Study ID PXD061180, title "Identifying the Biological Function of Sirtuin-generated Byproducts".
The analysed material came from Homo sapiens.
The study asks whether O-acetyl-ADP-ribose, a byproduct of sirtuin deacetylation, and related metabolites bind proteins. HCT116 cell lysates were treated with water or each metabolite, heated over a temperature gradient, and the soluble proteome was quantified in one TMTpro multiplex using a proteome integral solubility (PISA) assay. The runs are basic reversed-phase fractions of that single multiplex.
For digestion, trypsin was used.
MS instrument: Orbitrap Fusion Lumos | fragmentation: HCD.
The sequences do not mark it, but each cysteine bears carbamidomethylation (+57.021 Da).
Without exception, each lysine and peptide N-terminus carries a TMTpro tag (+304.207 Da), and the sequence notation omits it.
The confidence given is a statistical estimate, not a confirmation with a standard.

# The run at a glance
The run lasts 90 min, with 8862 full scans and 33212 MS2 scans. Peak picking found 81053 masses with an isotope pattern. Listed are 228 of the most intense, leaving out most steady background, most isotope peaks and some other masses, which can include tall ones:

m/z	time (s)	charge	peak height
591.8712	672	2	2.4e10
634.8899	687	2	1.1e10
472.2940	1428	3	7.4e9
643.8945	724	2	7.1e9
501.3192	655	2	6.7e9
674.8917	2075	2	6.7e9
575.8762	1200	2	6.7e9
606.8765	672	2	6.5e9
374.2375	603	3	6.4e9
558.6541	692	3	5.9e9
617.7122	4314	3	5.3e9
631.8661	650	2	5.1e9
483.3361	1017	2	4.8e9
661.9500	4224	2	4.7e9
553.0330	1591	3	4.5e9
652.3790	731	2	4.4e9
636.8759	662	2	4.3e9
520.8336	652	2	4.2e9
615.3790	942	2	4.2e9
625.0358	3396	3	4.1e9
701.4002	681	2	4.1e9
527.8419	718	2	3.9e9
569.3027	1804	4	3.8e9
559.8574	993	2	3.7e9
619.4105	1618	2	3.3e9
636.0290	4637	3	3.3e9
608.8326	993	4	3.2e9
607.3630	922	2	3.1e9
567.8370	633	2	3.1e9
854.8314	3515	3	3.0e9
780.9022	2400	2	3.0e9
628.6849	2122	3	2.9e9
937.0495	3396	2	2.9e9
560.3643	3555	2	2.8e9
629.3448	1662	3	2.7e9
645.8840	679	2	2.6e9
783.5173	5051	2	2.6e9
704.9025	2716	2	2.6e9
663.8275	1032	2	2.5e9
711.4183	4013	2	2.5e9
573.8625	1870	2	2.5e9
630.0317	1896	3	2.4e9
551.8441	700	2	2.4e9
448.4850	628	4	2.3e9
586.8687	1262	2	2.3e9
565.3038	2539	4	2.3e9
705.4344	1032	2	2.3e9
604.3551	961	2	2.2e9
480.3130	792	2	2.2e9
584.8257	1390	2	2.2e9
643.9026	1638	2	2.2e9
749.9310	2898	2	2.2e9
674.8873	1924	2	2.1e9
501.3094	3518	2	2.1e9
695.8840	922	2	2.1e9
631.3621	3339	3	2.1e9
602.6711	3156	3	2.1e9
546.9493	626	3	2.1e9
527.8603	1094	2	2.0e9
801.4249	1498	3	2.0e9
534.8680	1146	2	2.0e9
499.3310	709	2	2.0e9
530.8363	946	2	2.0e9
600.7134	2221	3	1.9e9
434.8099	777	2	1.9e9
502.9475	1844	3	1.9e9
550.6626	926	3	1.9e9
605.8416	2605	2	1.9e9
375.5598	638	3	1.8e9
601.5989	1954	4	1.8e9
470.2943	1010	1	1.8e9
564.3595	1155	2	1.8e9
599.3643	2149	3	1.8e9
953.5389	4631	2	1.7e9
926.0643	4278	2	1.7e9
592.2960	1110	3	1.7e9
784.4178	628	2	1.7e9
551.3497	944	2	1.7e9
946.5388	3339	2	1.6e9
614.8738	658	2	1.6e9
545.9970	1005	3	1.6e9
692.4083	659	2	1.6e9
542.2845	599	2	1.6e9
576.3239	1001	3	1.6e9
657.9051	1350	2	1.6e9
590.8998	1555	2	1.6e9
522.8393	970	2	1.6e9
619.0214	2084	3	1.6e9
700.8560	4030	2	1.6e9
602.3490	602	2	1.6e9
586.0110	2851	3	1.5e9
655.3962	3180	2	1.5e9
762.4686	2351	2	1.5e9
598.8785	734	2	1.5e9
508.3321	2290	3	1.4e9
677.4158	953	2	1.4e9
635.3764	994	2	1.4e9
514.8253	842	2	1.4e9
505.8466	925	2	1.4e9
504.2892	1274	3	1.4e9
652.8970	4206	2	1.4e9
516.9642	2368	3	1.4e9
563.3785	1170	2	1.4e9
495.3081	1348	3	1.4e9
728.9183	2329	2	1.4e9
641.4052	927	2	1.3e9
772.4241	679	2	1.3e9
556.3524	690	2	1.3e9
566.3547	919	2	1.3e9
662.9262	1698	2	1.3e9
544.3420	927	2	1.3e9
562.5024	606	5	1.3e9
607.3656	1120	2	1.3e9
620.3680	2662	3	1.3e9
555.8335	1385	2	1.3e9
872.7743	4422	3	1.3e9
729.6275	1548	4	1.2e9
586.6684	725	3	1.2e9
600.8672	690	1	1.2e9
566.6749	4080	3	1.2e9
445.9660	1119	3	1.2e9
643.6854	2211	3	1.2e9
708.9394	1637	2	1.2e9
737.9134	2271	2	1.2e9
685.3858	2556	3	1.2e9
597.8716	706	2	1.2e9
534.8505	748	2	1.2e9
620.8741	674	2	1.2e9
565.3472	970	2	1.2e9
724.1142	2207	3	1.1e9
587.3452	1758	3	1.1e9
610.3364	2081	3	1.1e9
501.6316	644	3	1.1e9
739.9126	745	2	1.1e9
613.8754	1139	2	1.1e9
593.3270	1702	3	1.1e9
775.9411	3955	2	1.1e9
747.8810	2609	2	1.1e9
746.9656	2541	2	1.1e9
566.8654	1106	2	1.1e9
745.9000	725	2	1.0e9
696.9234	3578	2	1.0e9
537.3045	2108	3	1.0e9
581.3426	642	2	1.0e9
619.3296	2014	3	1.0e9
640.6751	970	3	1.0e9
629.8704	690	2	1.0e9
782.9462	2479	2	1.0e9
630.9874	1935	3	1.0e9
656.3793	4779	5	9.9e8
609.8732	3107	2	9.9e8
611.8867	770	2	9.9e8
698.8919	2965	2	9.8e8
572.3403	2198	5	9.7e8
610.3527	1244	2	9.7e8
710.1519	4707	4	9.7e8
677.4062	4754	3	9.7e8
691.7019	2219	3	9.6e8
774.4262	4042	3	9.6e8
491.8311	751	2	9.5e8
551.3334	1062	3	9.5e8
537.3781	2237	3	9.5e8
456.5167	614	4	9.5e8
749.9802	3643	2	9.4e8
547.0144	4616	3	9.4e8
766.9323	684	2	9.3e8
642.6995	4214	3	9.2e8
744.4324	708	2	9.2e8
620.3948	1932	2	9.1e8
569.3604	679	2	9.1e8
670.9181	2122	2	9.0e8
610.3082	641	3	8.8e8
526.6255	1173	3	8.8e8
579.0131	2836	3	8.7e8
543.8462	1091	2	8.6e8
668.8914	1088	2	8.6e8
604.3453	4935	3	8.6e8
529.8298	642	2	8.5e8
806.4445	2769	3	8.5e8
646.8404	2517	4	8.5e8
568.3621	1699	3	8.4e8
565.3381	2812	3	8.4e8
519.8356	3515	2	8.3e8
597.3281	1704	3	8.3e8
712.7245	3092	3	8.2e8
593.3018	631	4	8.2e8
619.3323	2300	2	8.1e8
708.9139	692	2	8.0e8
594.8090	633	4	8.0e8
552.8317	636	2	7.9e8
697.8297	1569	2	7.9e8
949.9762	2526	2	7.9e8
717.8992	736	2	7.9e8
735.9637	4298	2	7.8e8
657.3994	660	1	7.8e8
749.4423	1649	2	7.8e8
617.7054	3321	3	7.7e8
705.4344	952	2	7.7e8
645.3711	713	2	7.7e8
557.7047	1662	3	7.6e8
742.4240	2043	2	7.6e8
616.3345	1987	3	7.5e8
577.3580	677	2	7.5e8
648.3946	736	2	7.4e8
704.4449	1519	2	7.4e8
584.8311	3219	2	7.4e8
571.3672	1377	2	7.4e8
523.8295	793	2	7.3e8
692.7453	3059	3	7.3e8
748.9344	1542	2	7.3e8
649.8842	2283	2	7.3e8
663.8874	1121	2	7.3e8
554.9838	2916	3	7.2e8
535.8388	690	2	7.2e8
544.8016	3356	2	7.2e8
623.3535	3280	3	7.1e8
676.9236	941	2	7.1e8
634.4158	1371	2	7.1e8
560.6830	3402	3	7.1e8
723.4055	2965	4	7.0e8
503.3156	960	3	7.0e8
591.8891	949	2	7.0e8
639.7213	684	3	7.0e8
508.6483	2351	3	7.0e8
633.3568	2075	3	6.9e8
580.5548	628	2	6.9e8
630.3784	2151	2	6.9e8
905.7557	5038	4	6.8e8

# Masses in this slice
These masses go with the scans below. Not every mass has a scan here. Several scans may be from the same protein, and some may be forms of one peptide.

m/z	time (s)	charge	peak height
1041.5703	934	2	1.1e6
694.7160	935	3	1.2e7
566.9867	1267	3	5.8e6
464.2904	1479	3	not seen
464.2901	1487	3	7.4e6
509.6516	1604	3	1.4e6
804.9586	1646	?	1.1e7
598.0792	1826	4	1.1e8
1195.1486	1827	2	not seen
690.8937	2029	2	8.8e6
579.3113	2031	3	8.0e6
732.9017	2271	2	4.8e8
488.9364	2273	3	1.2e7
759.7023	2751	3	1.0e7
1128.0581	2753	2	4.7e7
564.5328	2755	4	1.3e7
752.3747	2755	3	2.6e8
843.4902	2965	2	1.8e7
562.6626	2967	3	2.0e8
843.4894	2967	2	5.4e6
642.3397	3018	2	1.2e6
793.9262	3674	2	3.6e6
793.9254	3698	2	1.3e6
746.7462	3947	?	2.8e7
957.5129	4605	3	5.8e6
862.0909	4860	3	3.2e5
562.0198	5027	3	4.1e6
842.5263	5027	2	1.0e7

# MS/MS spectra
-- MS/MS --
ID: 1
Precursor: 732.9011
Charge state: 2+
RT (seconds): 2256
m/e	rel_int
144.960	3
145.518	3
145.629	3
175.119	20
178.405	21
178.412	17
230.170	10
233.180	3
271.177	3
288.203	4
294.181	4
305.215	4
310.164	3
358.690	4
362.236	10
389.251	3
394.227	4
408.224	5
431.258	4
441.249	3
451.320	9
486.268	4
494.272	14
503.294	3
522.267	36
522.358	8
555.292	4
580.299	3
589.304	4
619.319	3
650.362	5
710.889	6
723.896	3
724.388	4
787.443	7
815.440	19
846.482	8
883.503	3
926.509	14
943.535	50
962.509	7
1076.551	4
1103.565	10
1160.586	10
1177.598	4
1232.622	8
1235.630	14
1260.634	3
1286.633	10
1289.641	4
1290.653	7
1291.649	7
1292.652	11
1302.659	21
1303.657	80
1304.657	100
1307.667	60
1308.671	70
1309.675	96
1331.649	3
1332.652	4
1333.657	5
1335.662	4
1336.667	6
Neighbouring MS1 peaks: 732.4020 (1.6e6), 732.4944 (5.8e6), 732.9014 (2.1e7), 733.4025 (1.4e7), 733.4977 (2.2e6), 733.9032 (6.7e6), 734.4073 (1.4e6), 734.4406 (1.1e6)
Fragment ions:
m/z 175.119: y1 +R
m/z 288.203: y2 +L
m/z 389.251: y3 +T
m/z 503.294: y4 +N
m/z 650.362: y5 +F
m/z 846.482: y7 +PV
m/z 943.535: y8 +P
m/z 1103.565: y9 +C
m/z 362.236: b1 +G
m/z 522.267: b2 +C
m/z 619.319: b3 +P
m/z 815.440: b5 +PV
m/z 962.509: b6 +F
m/z 1076.551: b7 +N
m/z 1177.598: b8 +T
m/z 271.177: y2-17
m/z 486.268: y4-17
m/z 926.509: y8-17
m/z 494.272: a2
m/z 787.443: a5
m/z 723.896: parent-18^2
m/z 724.388: parent-17^2
m/z 294.181: internal PPV
m/z 441.249: internal PPVF
m/z 555.292: internal PPVFN
m/z 305.215: whole tag
What it could be: {"GCPPVFNTLR": 0.99}
Protein: N-alpha-acetyltransferase 15, NatA auxiliary subunit (NAA15, Q9BXJ9)

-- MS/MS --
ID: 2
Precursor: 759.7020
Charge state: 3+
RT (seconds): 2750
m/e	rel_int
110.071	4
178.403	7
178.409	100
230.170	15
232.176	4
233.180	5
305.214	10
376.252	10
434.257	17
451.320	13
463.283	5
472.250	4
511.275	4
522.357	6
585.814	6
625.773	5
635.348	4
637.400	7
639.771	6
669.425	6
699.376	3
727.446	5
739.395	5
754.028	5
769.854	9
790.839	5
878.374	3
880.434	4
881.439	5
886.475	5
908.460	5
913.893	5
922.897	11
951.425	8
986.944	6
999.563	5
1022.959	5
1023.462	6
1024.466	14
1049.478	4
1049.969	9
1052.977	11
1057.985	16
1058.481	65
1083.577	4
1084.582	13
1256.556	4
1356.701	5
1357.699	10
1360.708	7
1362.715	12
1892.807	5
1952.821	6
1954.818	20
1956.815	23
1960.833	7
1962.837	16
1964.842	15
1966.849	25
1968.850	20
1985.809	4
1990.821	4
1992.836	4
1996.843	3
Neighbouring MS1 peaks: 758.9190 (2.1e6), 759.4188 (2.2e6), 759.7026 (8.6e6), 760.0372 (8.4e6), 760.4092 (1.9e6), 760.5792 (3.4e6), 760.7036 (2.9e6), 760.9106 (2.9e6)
Fragment ions:
m/z 451.320: y1 +K
m/z 522.357: y2 +A
m/z 669.425: y3 +F
m/z 886.475: y5 +GC
m/z 999.563: y6 +I
m/z 769.854: y10^2
m/z 951.425: y13^2 +SFE
m/z 376.252: b1 +A
m/z 463.283: b2 +S
m/z 739.395: b4 +FE
m/z 754.028: parent-17^3
m/z 305.214: whole tag
What it could be: {"ASFENNCEIGCFAK + a sodium ion in place of a proton (+21.982 Da) (site open)": 0.40}
Protein: Eukaryotic translation initiation factor 6 (EIF6, P56537), if the peptide is right

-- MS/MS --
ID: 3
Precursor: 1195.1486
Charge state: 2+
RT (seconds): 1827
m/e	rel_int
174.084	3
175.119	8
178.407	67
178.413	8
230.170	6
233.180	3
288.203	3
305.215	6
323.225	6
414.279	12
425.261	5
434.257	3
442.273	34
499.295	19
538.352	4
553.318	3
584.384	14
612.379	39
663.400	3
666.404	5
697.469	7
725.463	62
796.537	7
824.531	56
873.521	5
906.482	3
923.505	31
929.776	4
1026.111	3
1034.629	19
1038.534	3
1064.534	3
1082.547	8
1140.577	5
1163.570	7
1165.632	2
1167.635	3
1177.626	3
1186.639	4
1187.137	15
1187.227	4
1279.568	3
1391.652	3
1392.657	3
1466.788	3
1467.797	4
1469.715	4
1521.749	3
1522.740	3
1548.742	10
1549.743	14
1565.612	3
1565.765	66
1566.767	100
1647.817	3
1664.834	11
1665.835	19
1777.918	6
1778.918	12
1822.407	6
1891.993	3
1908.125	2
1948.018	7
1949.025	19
Fragment ions:
m/z 175.119: y1 +R
m/z 288.203: y2 +I
m/z 425.261: y3 +H
m/z 553.318: y4 +Q
m/z 666.404: y5 +L
m/z 923.505: y7 +QE
m/z 1038.534: y8 +D
m/z 1565.765: y13
m/z 1664.834: y14 +V
m/z 1777.918: y15 +L
m/z 1948.018: y17 +GL
m/z 442.273: b1 +H
m/z 499.295: b2 +G
m/z 612.379: b3 +L
m/z 725.463: b4 +L
m/z 824.531: b5 +V
m/z 1466.788: b11
m/z 906.482: y7-17
m/z 1548.742: y13-17
m/z 1647.817: y14-17
m/z 414.279: a1
m/z 584.384: a3
m/z 697.469: a4
m/z 796.537: a5
m/z 1186.639: parent-17^2
m/z 305.215: whole tag
m/z 1467.797: b11 isotope
m/z 1549.743: y13-17 isotope
m/z 1566.767: y13 isotope
m/z 1665.835: y14 isotope
m/z 1778.918: y15 isotope
What it could be: {"HGLLVPNNTTDQELQHIR": 0.99}
Protein: Eukaryotic translation initiation factor 6 (EIF6, P56537)

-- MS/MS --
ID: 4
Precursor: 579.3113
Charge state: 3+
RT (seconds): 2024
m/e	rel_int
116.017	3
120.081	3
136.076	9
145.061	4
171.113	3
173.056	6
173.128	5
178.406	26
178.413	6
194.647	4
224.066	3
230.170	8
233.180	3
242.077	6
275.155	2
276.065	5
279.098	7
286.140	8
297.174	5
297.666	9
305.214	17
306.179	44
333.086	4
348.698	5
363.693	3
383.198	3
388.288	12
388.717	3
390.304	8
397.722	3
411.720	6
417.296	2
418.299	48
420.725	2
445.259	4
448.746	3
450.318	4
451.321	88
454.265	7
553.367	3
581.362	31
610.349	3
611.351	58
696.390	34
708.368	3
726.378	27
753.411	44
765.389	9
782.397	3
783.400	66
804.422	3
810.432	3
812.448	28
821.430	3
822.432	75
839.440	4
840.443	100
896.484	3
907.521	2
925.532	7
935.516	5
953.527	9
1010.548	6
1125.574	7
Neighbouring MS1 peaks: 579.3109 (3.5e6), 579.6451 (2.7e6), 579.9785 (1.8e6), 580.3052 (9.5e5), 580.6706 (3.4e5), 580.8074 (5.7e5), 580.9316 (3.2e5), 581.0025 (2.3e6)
Fragment ions:
m/z 451.321: y1 +K
m/z 611.351: y2 +C
m/z 306.179: y2^2
m/z 726.378: y3 +D
m/z 363.693: y3^2
m/z 783.400: y4 +G
m/z 896.484: y5 +L
m/z 448.746: y5^2
m/z 418.299: b1 +L
m/z 581.362: b2 +Y
m/z 696.390: b3 +D
m/z 753.411: b4 +G
m/z 840.443: b5 +S
m/z 953.527: b6 +L
m/z 1010.548: b7 +G
m/z 1125.574: b8 +D
m/z 297.666: y2-17^2
m/z 708.368: y3-18
m/z 765.389: y4-18
m/z 383.198: y4-18^2
m/z 822.432: b5-18
m/z 935.516: b6-18
m/z 390.304: a1
m/z 553.367: a2
m/z 812.448: a5
m/z 925.532: a6
m/z 145.061: internal GS
m/z 171.113: internal LG
m/z 173.056: internal DG
m/z 276.065: internal DC
m/z 279.098: internal YD
m/z 286.140: internal LGD
m/z 333.086: internal GDC
m/z 136.076: immonium Y
m/z 305.214: whole tag
What it could be: {"LYDGSLGDCK": 0.99}
Protein: N-alpha-acetyltransferase 15, NatA auxiliary subunit (NAA15, Q9BXJ9)

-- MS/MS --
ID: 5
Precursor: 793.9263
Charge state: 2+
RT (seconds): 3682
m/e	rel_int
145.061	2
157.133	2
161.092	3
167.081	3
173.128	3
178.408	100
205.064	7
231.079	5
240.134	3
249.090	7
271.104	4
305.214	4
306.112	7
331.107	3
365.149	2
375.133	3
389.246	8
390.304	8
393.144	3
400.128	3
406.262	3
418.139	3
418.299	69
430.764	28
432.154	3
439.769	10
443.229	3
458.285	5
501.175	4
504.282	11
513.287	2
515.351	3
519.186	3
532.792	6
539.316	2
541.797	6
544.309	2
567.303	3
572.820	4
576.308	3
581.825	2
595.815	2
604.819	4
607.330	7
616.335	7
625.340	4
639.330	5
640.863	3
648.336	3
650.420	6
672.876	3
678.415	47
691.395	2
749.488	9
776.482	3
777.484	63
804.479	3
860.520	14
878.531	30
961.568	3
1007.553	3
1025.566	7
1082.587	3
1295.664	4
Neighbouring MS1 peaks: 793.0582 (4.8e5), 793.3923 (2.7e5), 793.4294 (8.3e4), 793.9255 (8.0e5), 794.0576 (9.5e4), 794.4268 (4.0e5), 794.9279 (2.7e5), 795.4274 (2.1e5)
Fragment ions:
m/z 161.092: y2 +AA
m/z 418.299: b1 +L
m/z 515.351: b2 +P
m/z 678.415: b3 +Y
m/z 777.484: b4 +V
m/z 878.531: b5 +T
m/z 1025.566: b6 +M(+15.99)
m/z 1082.587: b7 +G
m/z 860.520: b5-18
m/z 961.568: b6-64
m/z 1007.553: b6-18
m/z 1295.664: b10-18
m/z 390.304: a1
m/z 650.420: a3
m/z 749.488: a4
m/z 145.061: internal GS
m/z 205.064: internal M(+15.99)G
m/z 231.079: internal TM(+15.99)-18
m/z 249.090: internal TM(+15.99)
m/z 306.112: internal TM(+15.99)G
m/z 393.144: internal TM(+15.99)GS
m/z 305.214: whole tag
What it could be: {"LPYVTM(+15.99)GSGSLAA": 0.99}
Protein: Proteasome subunit beta type-7 (PSMB7, Q99436)

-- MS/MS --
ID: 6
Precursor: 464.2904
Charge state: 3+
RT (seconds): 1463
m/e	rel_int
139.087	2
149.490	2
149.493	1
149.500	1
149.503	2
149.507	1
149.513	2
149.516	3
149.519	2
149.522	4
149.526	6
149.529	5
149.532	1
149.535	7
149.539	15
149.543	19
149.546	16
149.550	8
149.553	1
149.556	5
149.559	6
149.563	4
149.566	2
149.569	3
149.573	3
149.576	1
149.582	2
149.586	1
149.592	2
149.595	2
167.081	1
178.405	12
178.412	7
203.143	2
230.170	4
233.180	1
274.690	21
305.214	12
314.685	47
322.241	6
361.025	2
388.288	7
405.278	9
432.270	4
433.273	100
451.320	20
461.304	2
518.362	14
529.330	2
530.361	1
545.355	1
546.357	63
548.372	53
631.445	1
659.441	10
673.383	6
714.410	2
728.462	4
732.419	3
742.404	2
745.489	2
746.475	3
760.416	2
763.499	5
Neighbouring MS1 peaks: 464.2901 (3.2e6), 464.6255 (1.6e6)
Fragment ions:
m/z 451.320: y1 +K
m/z 548.372: y2 +P
m/z 274.690: y2^2
m/z 732.419: y4 +SN(-17.03)
m/z 433.273: b1 +Q
m/z 546.357: b2 +I
m/z 659.441: b3 +L
m/z 746.475: b4 +S
m/z 530.361: y2-18
m/z 314.685: y3-17^2
m/z 714.410: y4-18
m/z 529.330: b2-17
m/z 728.462: b4-18
m/z 405.278: a1
m/z 518.362: a2
m/z 631.445: a3
m/z 305.214: whole tag
What it could be: {"QILSN(-17.03)PK": 0.90}
Protein: N-alpha-acetyltransferase 15, NatA auxiliary subunit (NAA15, Q9BXJ9)

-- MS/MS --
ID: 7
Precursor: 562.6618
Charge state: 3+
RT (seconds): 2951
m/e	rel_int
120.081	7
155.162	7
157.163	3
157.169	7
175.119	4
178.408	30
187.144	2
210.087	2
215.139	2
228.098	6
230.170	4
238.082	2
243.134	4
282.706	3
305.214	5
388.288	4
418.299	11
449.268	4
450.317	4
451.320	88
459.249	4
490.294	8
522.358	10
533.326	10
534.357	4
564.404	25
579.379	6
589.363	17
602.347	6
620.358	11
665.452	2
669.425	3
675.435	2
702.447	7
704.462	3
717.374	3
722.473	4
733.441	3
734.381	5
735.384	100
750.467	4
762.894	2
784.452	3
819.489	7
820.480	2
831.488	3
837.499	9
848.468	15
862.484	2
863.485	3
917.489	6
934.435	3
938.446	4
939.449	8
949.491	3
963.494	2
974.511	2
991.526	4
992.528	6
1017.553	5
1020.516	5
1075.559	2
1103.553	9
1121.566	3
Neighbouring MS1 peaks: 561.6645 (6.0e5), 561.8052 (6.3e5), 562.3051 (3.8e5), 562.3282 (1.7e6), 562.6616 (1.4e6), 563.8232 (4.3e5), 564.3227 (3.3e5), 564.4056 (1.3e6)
Fragment ions:
m/z 451.320: y1 +K
m/z 522.358: y2 +A
m/z 669.425: y3 +F
m/z 784.452: y4 +D
m/z 490.294: b2 +NA
m/z 589.363: b3 +V
m/z 702.447: b4 +L
m/z 831.488: b5 +E
m/z 1017.553: b7 +AD
m/z 120.081: immonium F
m/z 305.214: whole tag
What it could be: {"NAVLEADFAK": 0.99}
Protein: Proteasome subunit beta type-7 (PSMB7, Q99436)

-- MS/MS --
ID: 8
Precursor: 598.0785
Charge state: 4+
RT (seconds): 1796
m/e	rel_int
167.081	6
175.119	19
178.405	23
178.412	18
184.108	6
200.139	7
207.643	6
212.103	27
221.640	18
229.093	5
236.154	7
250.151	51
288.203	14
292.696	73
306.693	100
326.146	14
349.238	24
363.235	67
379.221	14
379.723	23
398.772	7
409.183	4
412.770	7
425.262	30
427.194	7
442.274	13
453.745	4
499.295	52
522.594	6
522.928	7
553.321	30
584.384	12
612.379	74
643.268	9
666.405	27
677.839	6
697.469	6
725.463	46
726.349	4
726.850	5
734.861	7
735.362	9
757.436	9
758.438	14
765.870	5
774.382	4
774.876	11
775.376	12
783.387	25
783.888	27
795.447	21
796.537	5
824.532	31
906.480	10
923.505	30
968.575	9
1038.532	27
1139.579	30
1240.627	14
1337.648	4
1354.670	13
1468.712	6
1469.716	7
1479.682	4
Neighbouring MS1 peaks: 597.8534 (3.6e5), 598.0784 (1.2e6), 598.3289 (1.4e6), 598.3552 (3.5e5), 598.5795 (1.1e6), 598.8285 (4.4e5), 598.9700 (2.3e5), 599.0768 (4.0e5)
Same neutral mass as scan 3, at another charge. Shared peaks include scan 3's b5, y1, y2, y3, y4, y5, y7 and y8.
Fragment ions:
m/z 175.119: y1 +R
m/z 288.203: y2 +I
m/z 425.262: y3 +H
m/z 553.321: y4 +Q
m/z 666.405: y5 +L
m/z 795.447: y6 +E
m/z 923.505: y7 +Q
m/z 1038.532: y8 +D
m/z 1139.579: y9 +T
m/z 1240.627: y10 +T
m/z 1354.670: y11 +N
m/z 677.839: y11^2
m/z 1468.712: y12 +N
m/z 734.861: y12^2
m/z 783.387: y13^2 +P
m/z 522.594: y13^3
m/z 442.274: b1 +H
m/z 221.640: b1^2
m/z 499.295: b2 +G
m/z 250.151: b2^2
m/z 612.379: b3 +L
m/z 306.693: b3^2
m/z 725.463: b4 +L
m/z 363.235: b4^2
m/z 824.532: b5 +V
m/z 412.770: b5^2
m/z 906.480: y7-17
m/z 453.745: y7-17^2
m/z 1337.648: y11-17
m/z 726.349: y12-17^2
m/z 774.382: y13-18^2
m/z 774.876: y13-17^2
m/z 584.384: a3
m/z 697.469: a4
m/z 796.537: a5
m/z 184.108: internal PN-28
m/z 212.103: internal PN
m/z 229.093: internal NN
m/z 326.146: internal PNN
m/z 427.194: internal PNNT
m/z 643.268: internal PNNTTD
m/z 522.928: y13^3 isotope
m/z 726.850: y12-17^2 isotope
m/z 735.362: y12^2 isotope
m/z 775.376: y13-17^2 isotope
m/z 783.888: y13^2 isotope
m/z 1469.716: y12 isotope
What it could be: {"HGLLVPNNTTDQELQHIR": 0.99}
Protein: Eukaryotic translation initiation factor 6 (EIF6, P56537)

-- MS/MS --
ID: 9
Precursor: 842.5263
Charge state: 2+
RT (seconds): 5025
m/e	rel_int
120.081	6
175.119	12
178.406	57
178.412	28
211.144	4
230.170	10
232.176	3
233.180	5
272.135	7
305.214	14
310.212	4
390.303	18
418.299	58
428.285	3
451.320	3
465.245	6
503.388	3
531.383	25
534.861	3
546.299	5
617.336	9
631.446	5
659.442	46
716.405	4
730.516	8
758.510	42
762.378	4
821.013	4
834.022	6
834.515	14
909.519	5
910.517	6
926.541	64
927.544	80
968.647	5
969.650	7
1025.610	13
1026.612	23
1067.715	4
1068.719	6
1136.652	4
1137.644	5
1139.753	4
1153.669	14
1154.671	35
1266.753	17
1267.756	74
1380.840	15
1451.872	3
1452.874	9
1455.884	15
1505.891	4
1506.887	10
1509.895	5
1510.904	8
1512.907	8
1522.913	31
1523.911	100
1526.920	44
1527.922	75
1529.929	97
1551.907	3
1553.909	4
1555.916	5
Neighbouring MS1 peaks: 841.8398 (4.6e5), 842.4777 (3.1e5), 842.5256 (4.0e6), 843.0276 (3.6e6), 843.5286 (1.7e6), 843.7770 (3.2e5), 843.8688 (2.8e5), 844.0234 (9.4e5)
Fragment ions:
m/z 175.119: y1 +R
m/z 546.299: y5
m/z 617.336: y6 +A
m/z 716.405: y7 +V
m/z 926.541: y9 +PL
m/z 1025.610: y10 +V
m/z 1153.669: y11 +Q
m/z 1266.753: y12 +L
m/z 418.299: b1 +L
m/z 531.383: b2 +L
m/z 659.442: b3 +Q
m/z 758.510: b4 +V
m/z 968.647: b6 +PL
m/z 1067.715: b7 +V
m/z 272.135: y2-17
m/z 909.519: y9-17
m/z 1136.652: y11-17
m/z 390.303: a1
m/z 503.388: a2
m/z 631.446: a3
m/z 730.516: a4
m/z 310.212: internal VPL
m/z 305.214: whole tag
What it could be: {"LLQVPLVAGTVNR": 0.99}
Protein: Eukaryotic translation initiation factor 6 (EIF6, P56537)

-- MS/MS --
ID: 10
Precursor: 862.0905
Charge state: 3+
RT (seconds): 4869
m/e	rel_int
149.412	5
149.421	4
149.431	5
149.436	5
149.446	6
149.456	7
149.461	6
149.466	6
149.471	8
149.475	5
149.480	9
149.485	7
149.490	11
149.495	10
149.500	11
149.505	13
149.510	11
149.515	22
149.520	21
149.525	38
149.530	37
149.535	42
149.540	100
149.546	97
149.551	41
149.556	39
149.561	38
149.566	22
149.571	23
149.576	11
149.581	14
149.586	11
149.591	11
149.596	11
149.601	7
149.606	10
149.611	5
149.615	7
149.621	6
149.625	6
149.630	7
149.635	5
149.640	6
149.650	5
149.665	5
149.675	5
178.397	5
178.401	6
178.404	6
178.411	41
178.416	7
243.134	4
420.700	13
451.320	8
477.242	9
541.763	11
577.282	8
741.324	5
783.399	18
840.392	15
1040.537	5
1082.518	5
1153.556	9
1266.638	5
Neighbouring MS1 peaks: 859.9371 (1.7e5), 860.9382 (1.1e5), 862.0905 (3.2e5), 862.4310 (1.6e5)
Compared with scan 4, this peptide measures about 848.34 Da heavier. Recurring here: scan 4's y1 and y4. Moved by the same mass: scan 4's b1 to 1266.638 (b8 here).
Fragment ions:
m/z 451.320: y1 +K
m/z 783.399: y4 +GDC
m/z 1040.537: y7 +GSL
m/z 741.324: b3 +CM(+15.99)E
m/z 840.392: b4 +V
m/z 1082.518: b6 +LE
m/z 1153.556: b7 +A
m/z 1266.638: b8 +L
What it could be: {"CM(+15.99)EVLEALYDGSLGDCK": 0.90}
Protein: N-alpha-acetyltransferase 15, NatA auxiliary subunit (NAA15, Q9BXJ9)

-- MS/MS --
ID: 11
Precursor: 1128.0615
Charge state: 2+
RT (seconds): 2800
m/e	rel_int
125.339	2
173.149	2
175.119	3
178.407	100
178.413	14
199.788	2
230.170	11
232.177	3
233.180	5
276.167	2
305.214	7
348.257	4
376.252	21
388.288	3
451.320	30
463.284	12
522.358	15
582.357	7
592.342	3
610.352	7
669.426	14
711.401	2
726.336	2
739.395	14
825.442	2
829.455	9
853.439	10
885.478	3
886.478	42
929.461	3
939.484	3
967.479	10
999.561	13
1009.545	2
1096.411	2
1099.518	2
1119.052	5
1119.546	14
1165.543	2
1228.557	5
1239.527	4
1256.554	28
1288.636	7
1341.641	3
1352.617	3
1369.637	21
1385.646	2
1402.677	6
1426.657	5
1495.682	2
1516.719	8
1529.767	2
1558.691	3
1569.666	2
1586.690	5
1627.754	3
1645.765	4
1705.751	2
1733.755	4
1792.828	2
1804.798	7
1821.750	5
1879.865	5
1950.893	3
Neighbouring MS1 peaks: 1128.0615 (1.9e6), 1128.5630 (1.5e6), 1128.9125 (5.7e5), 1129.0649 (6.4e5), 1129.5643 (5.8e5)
Fragment ions:
m/z 451.320: y1 +K
m/z 522.358: y2 +A
m/z 669.426: y3 +F
m/z 829.455: y4 +C
m/z 886.478: y5 +G
m/z 999.561: y6 +I
m/z 1288.636: y8 +CE
m/z 1402.677: y9 +N
m/z 1516.719: y10 +N
m/z 1645.765: y11 +E
m/z 1792.828: y12 +F
m/z 1879.865: y13 +S
m/z 376.252: b1 +A
m/z 463.284: b2 +S
m/z 610.352: b3 +F
m/z 739.395: b4 +E
m/z 853.439: b5 +N
m/z 967.479: b6 +N
m/z 1256.554: b8 +CE
m/z 1369.637: b9 +I
m/z 1426.657: b10 +G
m/z 1586.690: b11 +C
m/z 1733.755: b12 +F
m/z 1804.798: b13 +A
m/z 1385.646: y9-17
m/z 1627.754: y11-18
m/z 592.342: b3-18
m/z 1239.527: b8-17
m/z 1352.617: b9-17
m/z 1569.666: b11-17
m/z 348.257: a1
m/z 582.357: a3
m/z 711.401: a4
m/z 825.442: a5
m/z 939.484: a6
m/z 1228.557: a8
m/z 1341.641: a9
m/z 1558.691: a11
m/z 1119.052: parent-18^2
m/z 1119.546: parent-17^2
m/z 305.214: whole tag
What it could be: {"ASFENNCEIGCFAK": 0.99}
Protein: Eukaryotic translation initiation factor 6 (EIF6, P56537)

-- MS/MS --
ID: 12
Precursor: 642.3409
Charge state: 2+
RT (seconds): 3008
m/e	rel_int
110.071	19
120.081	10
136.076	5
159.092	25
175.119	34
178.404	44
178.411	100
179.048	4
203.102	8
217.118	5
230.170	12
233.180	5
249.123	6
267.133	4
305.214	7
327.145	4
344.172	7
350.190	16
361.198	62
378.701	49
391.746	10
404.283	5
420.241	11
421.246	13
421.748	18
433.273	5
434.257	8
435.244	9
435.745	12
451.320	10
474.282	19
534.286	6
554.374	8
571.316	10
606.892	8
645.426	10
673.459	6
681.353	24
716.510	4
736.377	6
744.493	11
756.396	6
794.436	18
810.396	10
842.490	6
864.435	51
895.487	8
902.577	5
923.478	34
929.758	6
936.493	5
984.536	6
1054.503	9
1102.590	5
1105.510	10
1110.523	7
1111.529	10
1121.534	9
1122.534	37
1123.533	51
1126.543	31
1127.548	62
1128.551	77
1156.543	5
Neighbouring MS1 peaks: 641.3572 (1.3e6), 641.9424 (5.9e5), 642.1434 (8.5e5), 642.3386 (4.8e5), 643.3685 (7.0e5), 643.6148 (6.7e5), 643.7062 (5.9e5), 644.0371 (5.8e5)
Fragment ions:
m/z 175.119: y1 +R
m/z 361.198: y2 +W
m/z 864.435: y6
m/z 420.241: b1 +D
m/z 534.286: b2 +N
m/z 681.353: b3 +F
m/z 794.436: b4 +L
m/z 923.478: b5 +E
m/z 344.172: y2-17
m/z 895.487: a5
m/z 120.081: immonium F
m/z 159.092: immonium W
m/z 305.214: whole tag
What it could be: {"DNFLEWR": 0.98}
Protein: Large subunit GTPase 1 homolog (LSG1, Q9H089)

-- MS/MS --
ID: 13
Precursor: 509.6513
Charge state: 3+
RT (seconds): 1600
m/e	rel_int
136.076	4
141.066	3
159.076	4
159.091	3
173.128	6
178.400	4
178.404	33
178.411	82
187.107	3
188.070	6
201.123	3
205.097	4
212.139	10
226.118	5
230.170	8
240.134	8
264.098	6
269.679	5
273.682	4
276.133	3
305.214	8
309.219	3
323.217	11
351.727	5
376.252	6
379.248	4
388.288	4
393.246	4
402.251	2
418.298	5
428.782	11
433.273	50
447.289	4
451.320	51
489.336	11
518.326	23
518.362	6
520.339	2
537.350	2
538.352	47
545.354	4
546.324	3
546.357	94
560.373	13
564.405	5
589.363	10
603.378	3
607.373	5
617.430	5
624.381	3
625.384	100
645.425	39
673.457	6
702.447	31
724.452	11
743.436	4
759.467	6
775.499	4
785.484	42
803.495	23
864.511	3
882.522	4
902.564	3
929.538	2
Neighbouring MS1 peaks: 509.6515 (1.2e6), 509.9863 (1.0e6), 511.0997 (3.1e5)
Fragment ions:
m/z 451.320: y1 +K
m/z 538.352: y2 +S
m/z 269.679: y2^2
m/z 625.384: y3 +S
m/z 724.452: y4 +V
m/z 882.522: y6 +GT
m/z 433.273: b1 +Q
m/z 546.357: b2 +L
m/z 645.425: b3 +V
m/z 702.447: b4 +G
m/z 803.495: b5 +T
m/z 902.564: b6 +V
m/z 520.339: y2-18
m/z 607.373: y3-18
m/z 864.511: y6-18
m/z 785.484: b5-18
m/z 518.362: a2
m/z 617.430: a3
m/z 775.499: a5
m/z 141.066: internal GT-18
m/z 159.076: internal GT
m/z 173.128: internal TV-28
m/z 187.107: internal VS
m/z 201.123: internal TV
m/z 305.214: whole tag
What it could be: {"QLVGTVSSK": 0.99}
Protein: Nucleolar MIF4G domain-containing protein 1 (NOM1, Q5C9Z4)

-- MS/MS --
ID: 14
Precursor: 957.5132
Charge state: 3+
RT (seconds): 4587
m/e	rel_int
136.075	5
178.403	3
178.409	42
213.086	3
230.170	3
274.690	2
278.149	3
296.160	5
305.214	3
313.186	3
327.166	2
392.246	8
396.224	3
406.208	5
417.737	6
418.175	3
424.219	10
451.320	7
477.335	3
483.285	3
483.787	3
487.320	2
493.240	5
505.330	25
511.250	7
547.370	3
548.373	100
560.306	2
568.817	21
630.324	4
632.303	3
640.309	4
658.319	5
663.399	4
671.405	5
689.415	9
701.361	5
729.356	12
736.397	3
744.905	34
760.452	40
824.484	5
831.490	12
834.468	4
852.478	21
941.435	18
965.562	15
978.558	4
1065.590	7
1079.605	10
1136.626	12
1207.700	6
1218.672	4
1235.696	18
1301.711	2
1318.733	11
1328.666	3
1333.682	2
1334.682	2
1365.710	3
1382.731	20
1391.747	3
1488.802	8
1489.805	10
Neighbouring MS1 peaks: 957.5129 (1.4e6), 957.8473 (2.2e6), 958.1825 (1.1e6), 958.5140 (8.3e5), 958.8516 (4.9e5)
Fragment ions:
m/z 451.320: y1 +K
m/z 548.373: y2 +P
m/z 274.690: y2^2
m/z 663.399: y3 +D
m/z 760.452: y4 +P
m/z 831.490: y5 +A
m/z 978.558: y6 +F
m/z 1065.590: y7 +S
m/z 1391.747: y10 +PTQ
m/z 1488.802: y11 +P
m/z 744.905: y11^2
m/z 392.246: b1 +S
m/z 505.330: b2 +L
m/z 689.415: b4 +PS
m/z 852.478: b5 +Y
m/z 965.562: b6 +L
m/z 1079.605: b7 +N
m/z 1136.626: b8 +G
m/z 1235.696: b9 +V
m/z 1382.731: b10 +M(+15.99)
m/z 736.397: y11-17^2
m/z 487.320: b2-18
m/z 671.405: b4-18
m/z 834.468: b5-18
m/z 1218.672: b9-17
m/z 1318.733: b10-64
m/z 1365.710: b10-17
m/z 477.335: a2
m/z 824.484: a5
m/z 1207.700: a9
m/z 213.086: internal PD
m/z 278.149: internal PPT-18
m/z 296.160: internal PPT
m/z 327.166: internal PTQ
m/z 418.175: internal NGVM(+15.99)
m/z 424.219: internal PPTQ
m/z 511.250: internal PPTQS
m/z 632.303: internal PSYLNG
m/z 658.319: internal PPTQSF
m/z 136.075: immonium Y
m/z 305.214: whole tag
m/z 1489.805: y11 isotope
What it could be: {"SLPSYLNGVM(+15.99)PPTQSFAPDPK": 0.99}
Protein: ERBB receptor feedback inhibitor 1 (ERRFI1, Q9UJM3)

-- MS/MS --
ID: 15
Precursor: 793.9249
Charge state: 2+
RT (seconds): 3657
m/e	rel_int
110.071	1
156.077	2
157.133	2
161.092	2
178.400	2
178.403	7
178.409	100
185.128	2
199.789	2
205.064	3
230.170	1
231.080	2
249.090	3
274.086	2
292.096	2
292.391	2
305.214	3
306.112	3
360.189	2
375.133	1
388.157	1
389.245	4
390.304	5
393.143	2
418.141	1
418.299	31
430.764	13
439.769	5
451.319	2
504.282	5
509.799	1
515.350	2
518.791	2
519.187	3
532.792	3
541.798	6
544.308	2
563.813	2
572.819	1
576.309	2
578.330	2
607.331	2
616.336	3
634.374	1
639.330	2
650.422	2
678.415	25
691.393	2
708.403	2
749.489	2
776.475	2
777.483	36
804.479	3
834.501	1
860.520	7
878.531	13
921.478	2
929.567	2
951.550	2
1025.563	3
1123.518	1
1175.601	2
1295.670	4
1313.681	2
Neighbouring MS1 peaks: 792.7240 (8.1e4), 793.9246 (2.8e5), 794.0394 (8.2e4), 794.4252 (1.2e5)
Same precursor as scan 5 and at about the same time. Recurring here: that scan's b1, b2, b3, b4, b5, b6 and y2.
Fragment ions:
m/z 161.092: y2 +AA
m/z 418.299: b1 +L
m/z 515.350: b2 +P
m/z 678.415: b3 +Y
m/z 777.483: b4 +V
m/z 878.531: b5 +T
m/z 1025.563: b6 +M(+15.99)
m/z 1313.681: b10
m/z 860.520: b5-18
m/z 1295.670: b10-18
m/z 390.304: a1
m/z 650.422: a3
m/z 749.489: a4
m/z 274.086: internal M(+15.99)GS-18
m/z 292.096: internal M(+15.99)GS
m/z 306.112: internal TM(+15.99)G
m/z 360.189: internal PYV
m/z 393.143: internal TM(+15.99)GS
m/z 305.214: whole tag
What it could be: {"LPYVTM(+15.99)GSGSLAA": 0.99}
Protein: Proteasome subunit beta type-7 (PSMB7, Q99436)

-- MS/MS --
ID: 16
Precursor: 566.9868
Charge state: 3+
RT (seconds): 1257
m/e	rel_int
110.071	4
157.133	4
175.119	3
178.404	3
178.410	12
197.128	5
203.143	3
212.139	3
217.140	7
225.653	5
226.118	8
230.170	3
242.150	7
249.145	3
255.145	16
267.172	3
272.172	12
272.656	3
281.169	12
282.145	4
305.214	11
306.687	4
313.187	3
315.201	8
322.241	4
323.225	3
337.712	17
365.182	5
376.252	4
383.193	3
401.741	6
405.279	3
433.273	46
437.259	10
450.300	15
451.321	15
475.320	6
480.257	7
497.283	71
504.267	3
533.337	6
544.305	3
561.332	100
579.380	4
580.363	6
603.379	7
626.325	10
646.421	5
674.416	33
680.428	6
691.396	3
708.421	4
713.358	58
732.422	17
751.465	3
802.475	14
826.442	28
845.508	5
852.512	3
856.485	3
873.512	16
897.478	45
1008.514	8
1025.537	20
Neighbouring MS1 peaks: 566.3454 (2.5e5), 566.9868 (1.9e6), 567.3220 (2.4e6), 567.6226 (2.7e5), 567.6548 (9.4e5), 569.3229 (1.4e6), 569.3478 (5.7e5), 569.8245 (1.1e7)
Fragment ions:
m/z 175.119: y1 +R
m/z 272.172: y2 +P
m/z 497.283: y4 +PQ
m/z 249.145: y4^2
m/z 626.325: y5 +E
m/z 713.358: y6 +S
m/z 826.442: y7 +L
m/z 897.478: y8 +A
m/z 1025.537: y9 +Q
m/z 433.273: b1 +Q
m/z 561.332: b2 +Q
m/z 674.416: b3 +L
m/z 802.475: b4 +Q
m/z 873.512: b5 +A
m/z 255.145: y2-17
m/z 480.257: y4-17
m/z 1008.514: y9-17
m/z 504.267: y9-18^2
m/z 544.305: b2-17
m/z 856.485: b5-17
m/z 405.279: a1
m/z 533.337: a2
m/z 646.421: a3
m/z 226.118: internal PQ
m/z 242.150: internal QL
m/z 313.187: internal LQA
m/z 305.214: whole tag
What it could be: {"QQLQALSEPQPR": 0.99}
Protein: Golgi membrane protein 1 (GOLM1, Q8NBJ4)

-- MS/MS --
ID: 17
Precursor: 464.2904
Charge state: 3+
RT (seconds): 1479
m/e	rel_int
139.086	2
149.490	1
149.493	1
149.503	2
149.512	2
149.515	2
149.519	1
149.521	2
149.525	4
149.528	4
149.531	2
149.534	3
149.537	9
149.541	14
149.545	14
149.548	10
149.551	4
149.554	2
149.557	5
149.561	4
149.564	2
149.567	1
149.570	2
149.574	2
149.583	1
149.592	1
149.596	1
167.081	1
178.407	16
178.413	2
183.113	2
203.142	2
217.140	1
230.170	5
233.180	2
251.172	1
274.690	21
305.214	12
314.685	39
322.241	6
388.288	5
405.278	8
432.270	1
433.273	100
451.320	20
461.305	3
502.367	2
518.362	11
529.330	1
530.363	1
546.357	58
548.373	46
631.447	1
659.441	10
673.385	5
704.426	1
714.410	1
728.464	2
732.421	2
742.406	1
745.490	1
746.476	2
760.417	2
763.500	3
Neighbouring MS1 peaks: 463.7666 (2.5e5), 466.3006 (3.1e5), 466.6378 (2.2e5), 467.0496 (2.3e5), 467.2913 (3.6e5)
Same precursor as scan 6 and at about the same time. Recurring here: scan 6's b1, b2, b3, b4, y1, y2, y2^2 and y4.
Fragment ions:
m/z 451.320: y1 +K
m/z 548.373: y2 +P
m/z 274.690: y2^2
m/z 732.421: y4 +SN(-17.03)
m/z 433.273: b1 +Q
m/z 546.357: b2 +I
m/z 659.441: b3 +L
m/z 746.476: b4 +S
m/z 530.363: y2-18
m/z 314.685: y3-17^2
m/z 714.410: y4-18
m/z 529.330: b2-17
m/z 728.464: b4-18
m/z 405.278: a1
m/z 518.362: a2
m/z 631.447: a3
m/z 305.214: whole tag
What it could be: {"QILSN(-17.03)PK": 0.90}
Protein: N-alpha-acetyltransferase 15, NatA auxiliary subunit (NAA15, Q9BXJ9)

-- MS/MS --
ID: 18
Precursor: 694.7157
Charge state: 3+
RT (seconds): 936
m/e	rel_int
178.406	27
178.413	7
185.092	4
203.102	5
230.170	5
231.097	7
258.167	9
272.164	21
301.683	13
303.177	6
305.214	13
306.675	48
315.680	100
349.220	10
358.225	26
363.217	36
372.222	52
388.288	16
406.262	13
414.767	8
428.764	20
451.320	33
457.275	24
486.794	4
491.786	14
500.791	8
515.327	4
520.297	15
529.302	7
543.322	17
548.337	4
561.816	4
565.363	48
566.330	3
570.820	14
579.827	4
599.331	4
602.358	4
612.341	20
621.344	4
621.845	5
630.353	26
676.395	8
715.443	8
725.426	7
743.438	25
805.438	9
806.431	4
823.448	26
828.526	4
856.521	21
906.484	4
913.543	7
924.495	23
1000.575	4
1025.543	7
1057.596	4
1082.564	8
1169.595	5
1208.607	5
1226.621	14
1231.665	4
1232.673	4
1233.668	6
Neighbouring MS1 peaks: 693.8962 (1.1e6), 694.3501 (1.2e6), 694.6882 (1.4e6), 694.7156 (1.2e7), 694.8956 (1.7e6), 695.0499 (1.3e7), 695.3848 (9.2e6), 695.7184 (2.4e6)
Fragment ions:
m/z 451.320: y1 +K
m/z 565.363: y2 +N
m/z 823.448: y4 +EE
m/z 924.495: y5 +T
m/z 1025.543: y6 +T
m/z 1082.564: y7 +G
m/z 1169.595: y8 +S
m/z 1226.621: y9 +G
m/z 406.262: b1 +T
m/z 543.322: b2 +H
m/z 272.164: b2^2
m/z 630.353: b3 +S
m/z 315.680: b3^2
m/z 743.438: b4 +L
m/z 372.222: b4^2
m/z 856.521: b5 +L
m/z 428.764: b5^2
m/z 913.543: b6 +G
m/z 457.275: b6^2
m/z 1000.575: b7 +S
m/z 500.791: b7^2
m/z 1057.596: b8 +G
m/z 529.302: b8^2
m/z 579.827: b9^2 +T
m/z 548.337: y2-17
m/z 676.395: y3-18
m/z 805.438: y4-18
m/z 906.484: y5-18
m/z 1208.607: y9-18
m/z 612.341: b3-18
m/z 306.675: b3-18^2
m/z 725.426: b4-18
m/z 363.217: b4-18^2
m/z 491.786: b7-18^2
m/z 520.297: b8-18^2
m/z 570.820: b9-18^2
m/z 621.344: b10-18^2
m/z 515.327: a2
m/z 602.358: a3
m/z 715.443: a4
m/z 828.526: a5
m/z 185.092: internal TT-18
m/z 203.102: internal TT
m/z 231.097: internal TE
m/z 305.214: whole tag
m/z 621.845: b10-18^2 isotope
What it could be: {"THSLLGSGTTEENK": 0.99}
Protein: WD repeat domain phosphoinositide-interacting protein 1 (WIPI1, Q5MNZ9)

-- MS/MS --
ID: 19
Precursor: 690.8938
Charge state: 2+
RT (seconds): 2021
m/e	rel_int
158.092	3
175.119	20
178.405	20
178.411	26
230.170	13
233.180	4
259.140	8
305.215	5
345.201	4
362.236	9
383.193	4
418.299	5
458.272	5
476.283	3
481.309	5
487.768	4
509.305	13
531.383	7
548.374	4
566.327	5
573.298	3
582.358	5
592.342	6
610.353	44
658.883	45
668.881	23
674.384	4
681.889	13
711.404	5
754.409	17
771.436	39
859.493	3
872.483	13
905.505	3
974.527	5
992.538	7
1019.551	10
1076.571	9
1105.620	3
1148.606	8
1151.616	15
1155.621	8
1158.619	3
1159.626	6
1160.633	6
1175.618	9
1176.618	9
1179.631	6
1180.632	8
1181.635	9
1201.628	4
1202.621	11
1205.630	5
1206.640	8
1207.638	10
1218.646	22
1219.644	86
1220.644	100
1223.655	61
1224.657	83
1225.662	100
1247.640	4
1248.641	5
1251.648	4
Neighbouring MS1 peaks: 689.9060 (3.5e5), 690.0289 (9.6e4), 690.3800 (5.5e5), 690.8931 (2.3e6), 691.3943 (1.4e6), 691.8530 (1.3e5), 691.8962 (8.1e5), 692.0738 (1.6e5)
Fragment ions: -
What it could be: no confident match

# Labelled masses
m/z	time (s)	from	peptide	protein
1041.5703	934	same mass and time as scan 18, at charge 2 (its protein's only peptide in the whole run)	THSLLGSGTTEENK	WIPI1 (rests on one peptide)
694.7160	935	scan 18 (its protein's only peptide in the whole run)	THSLLGSGTTEENK	WIPI1 (rests on one peptide)
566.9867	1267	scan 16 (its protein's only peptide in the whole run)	QQLQALSEPQPR	GOLM1 (rests on one peptide)
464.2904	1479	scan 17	QILSN(-17.03)PK	NAA15
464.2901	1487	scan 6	QILSN(-17.03)PK	NAA15
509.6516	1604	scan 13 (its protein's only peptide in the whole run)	QLVGTVSSK	NOM1 (rests on one peptide)
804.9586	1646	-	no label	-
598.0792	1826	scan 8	HGLLVPNNTTDQELQHIR	EIF6
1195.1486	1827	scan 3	HGLLVPNNTTDQELQHIR	EIF6
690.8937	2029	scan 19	no label	-
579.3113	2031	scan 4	LYDGSLGDCK	NAA15
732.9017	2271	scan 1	GCPPVFNTLR	NAA15
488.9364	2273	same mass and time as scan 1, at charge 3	GCPPVFNTLR	NAA15
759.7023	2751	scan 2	ASFENNCEIGCFAK and a sodium ion in place of a proton (+21.982 Da), position not fixed by the fragments (only a guess)	EIF6, if the peptide is right
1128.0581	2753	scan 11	ASFENNCEIGCFAK	EIF6
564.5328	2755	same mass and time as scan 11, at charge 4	ASFENNCEIGCFAK	EIF6
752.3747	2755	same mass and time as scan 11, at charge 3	ASFENNCEIGCFAK	EIF6
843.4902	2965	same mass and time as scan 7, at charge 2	NAVLEADFAK	PSMB7
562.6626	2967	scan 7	NAVLEADFAK	PSMB7
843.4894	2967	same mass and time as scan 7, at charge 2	NAVLEADFAK	PSMB7
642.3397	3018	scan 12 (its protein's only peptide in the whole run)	DNFLEWR	LSG1 (rests on one peptide)
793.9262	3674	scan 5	LPYVTM(+15.99)GSGSLAA	PSMB7
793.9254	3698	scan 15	LPYVTM(+15.99)GSGSLAA	PSMB7
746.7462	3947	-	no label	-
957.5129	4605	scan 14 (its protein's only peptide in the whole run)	SLPSYLNGVM(+15.99)PPTQSFAPDPK	ERRFI1 (rests on one peptide)
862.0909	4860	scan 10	CM(+15.99)EVLEALYDGSLGDCK	NAA15
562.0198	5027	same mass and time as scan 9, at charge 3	LLQVPLVAGTVNR	EIF6
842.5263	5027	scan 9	LLQVPLVAGTVNR	EIF6

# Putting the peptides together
- Scans 1, 4, 6, 10 and 17: 4 peptides of N-alpha-acetyltransferase 15, NatA auxiliary subunit (NAA15, Q9BXJ9). These scans cover residues 35-41, 321-330 and 802-818 of its 866 residues.
- Scans 3, 8, 9 and 11: 3 peptides of Eukaryotic translation initiation factor 6 (EIF6, P56537). These scans cover residues 5-18, 68-85 and 176-188 of its 245 residues. Scan 2 may belong here too.
- Scans 5, 7 and 15: 2 peptides of Proteasome subunit beta type-7 (PSMB7, Q99436). These scans cover residues 22-31 and 165-177 of its 277 residues.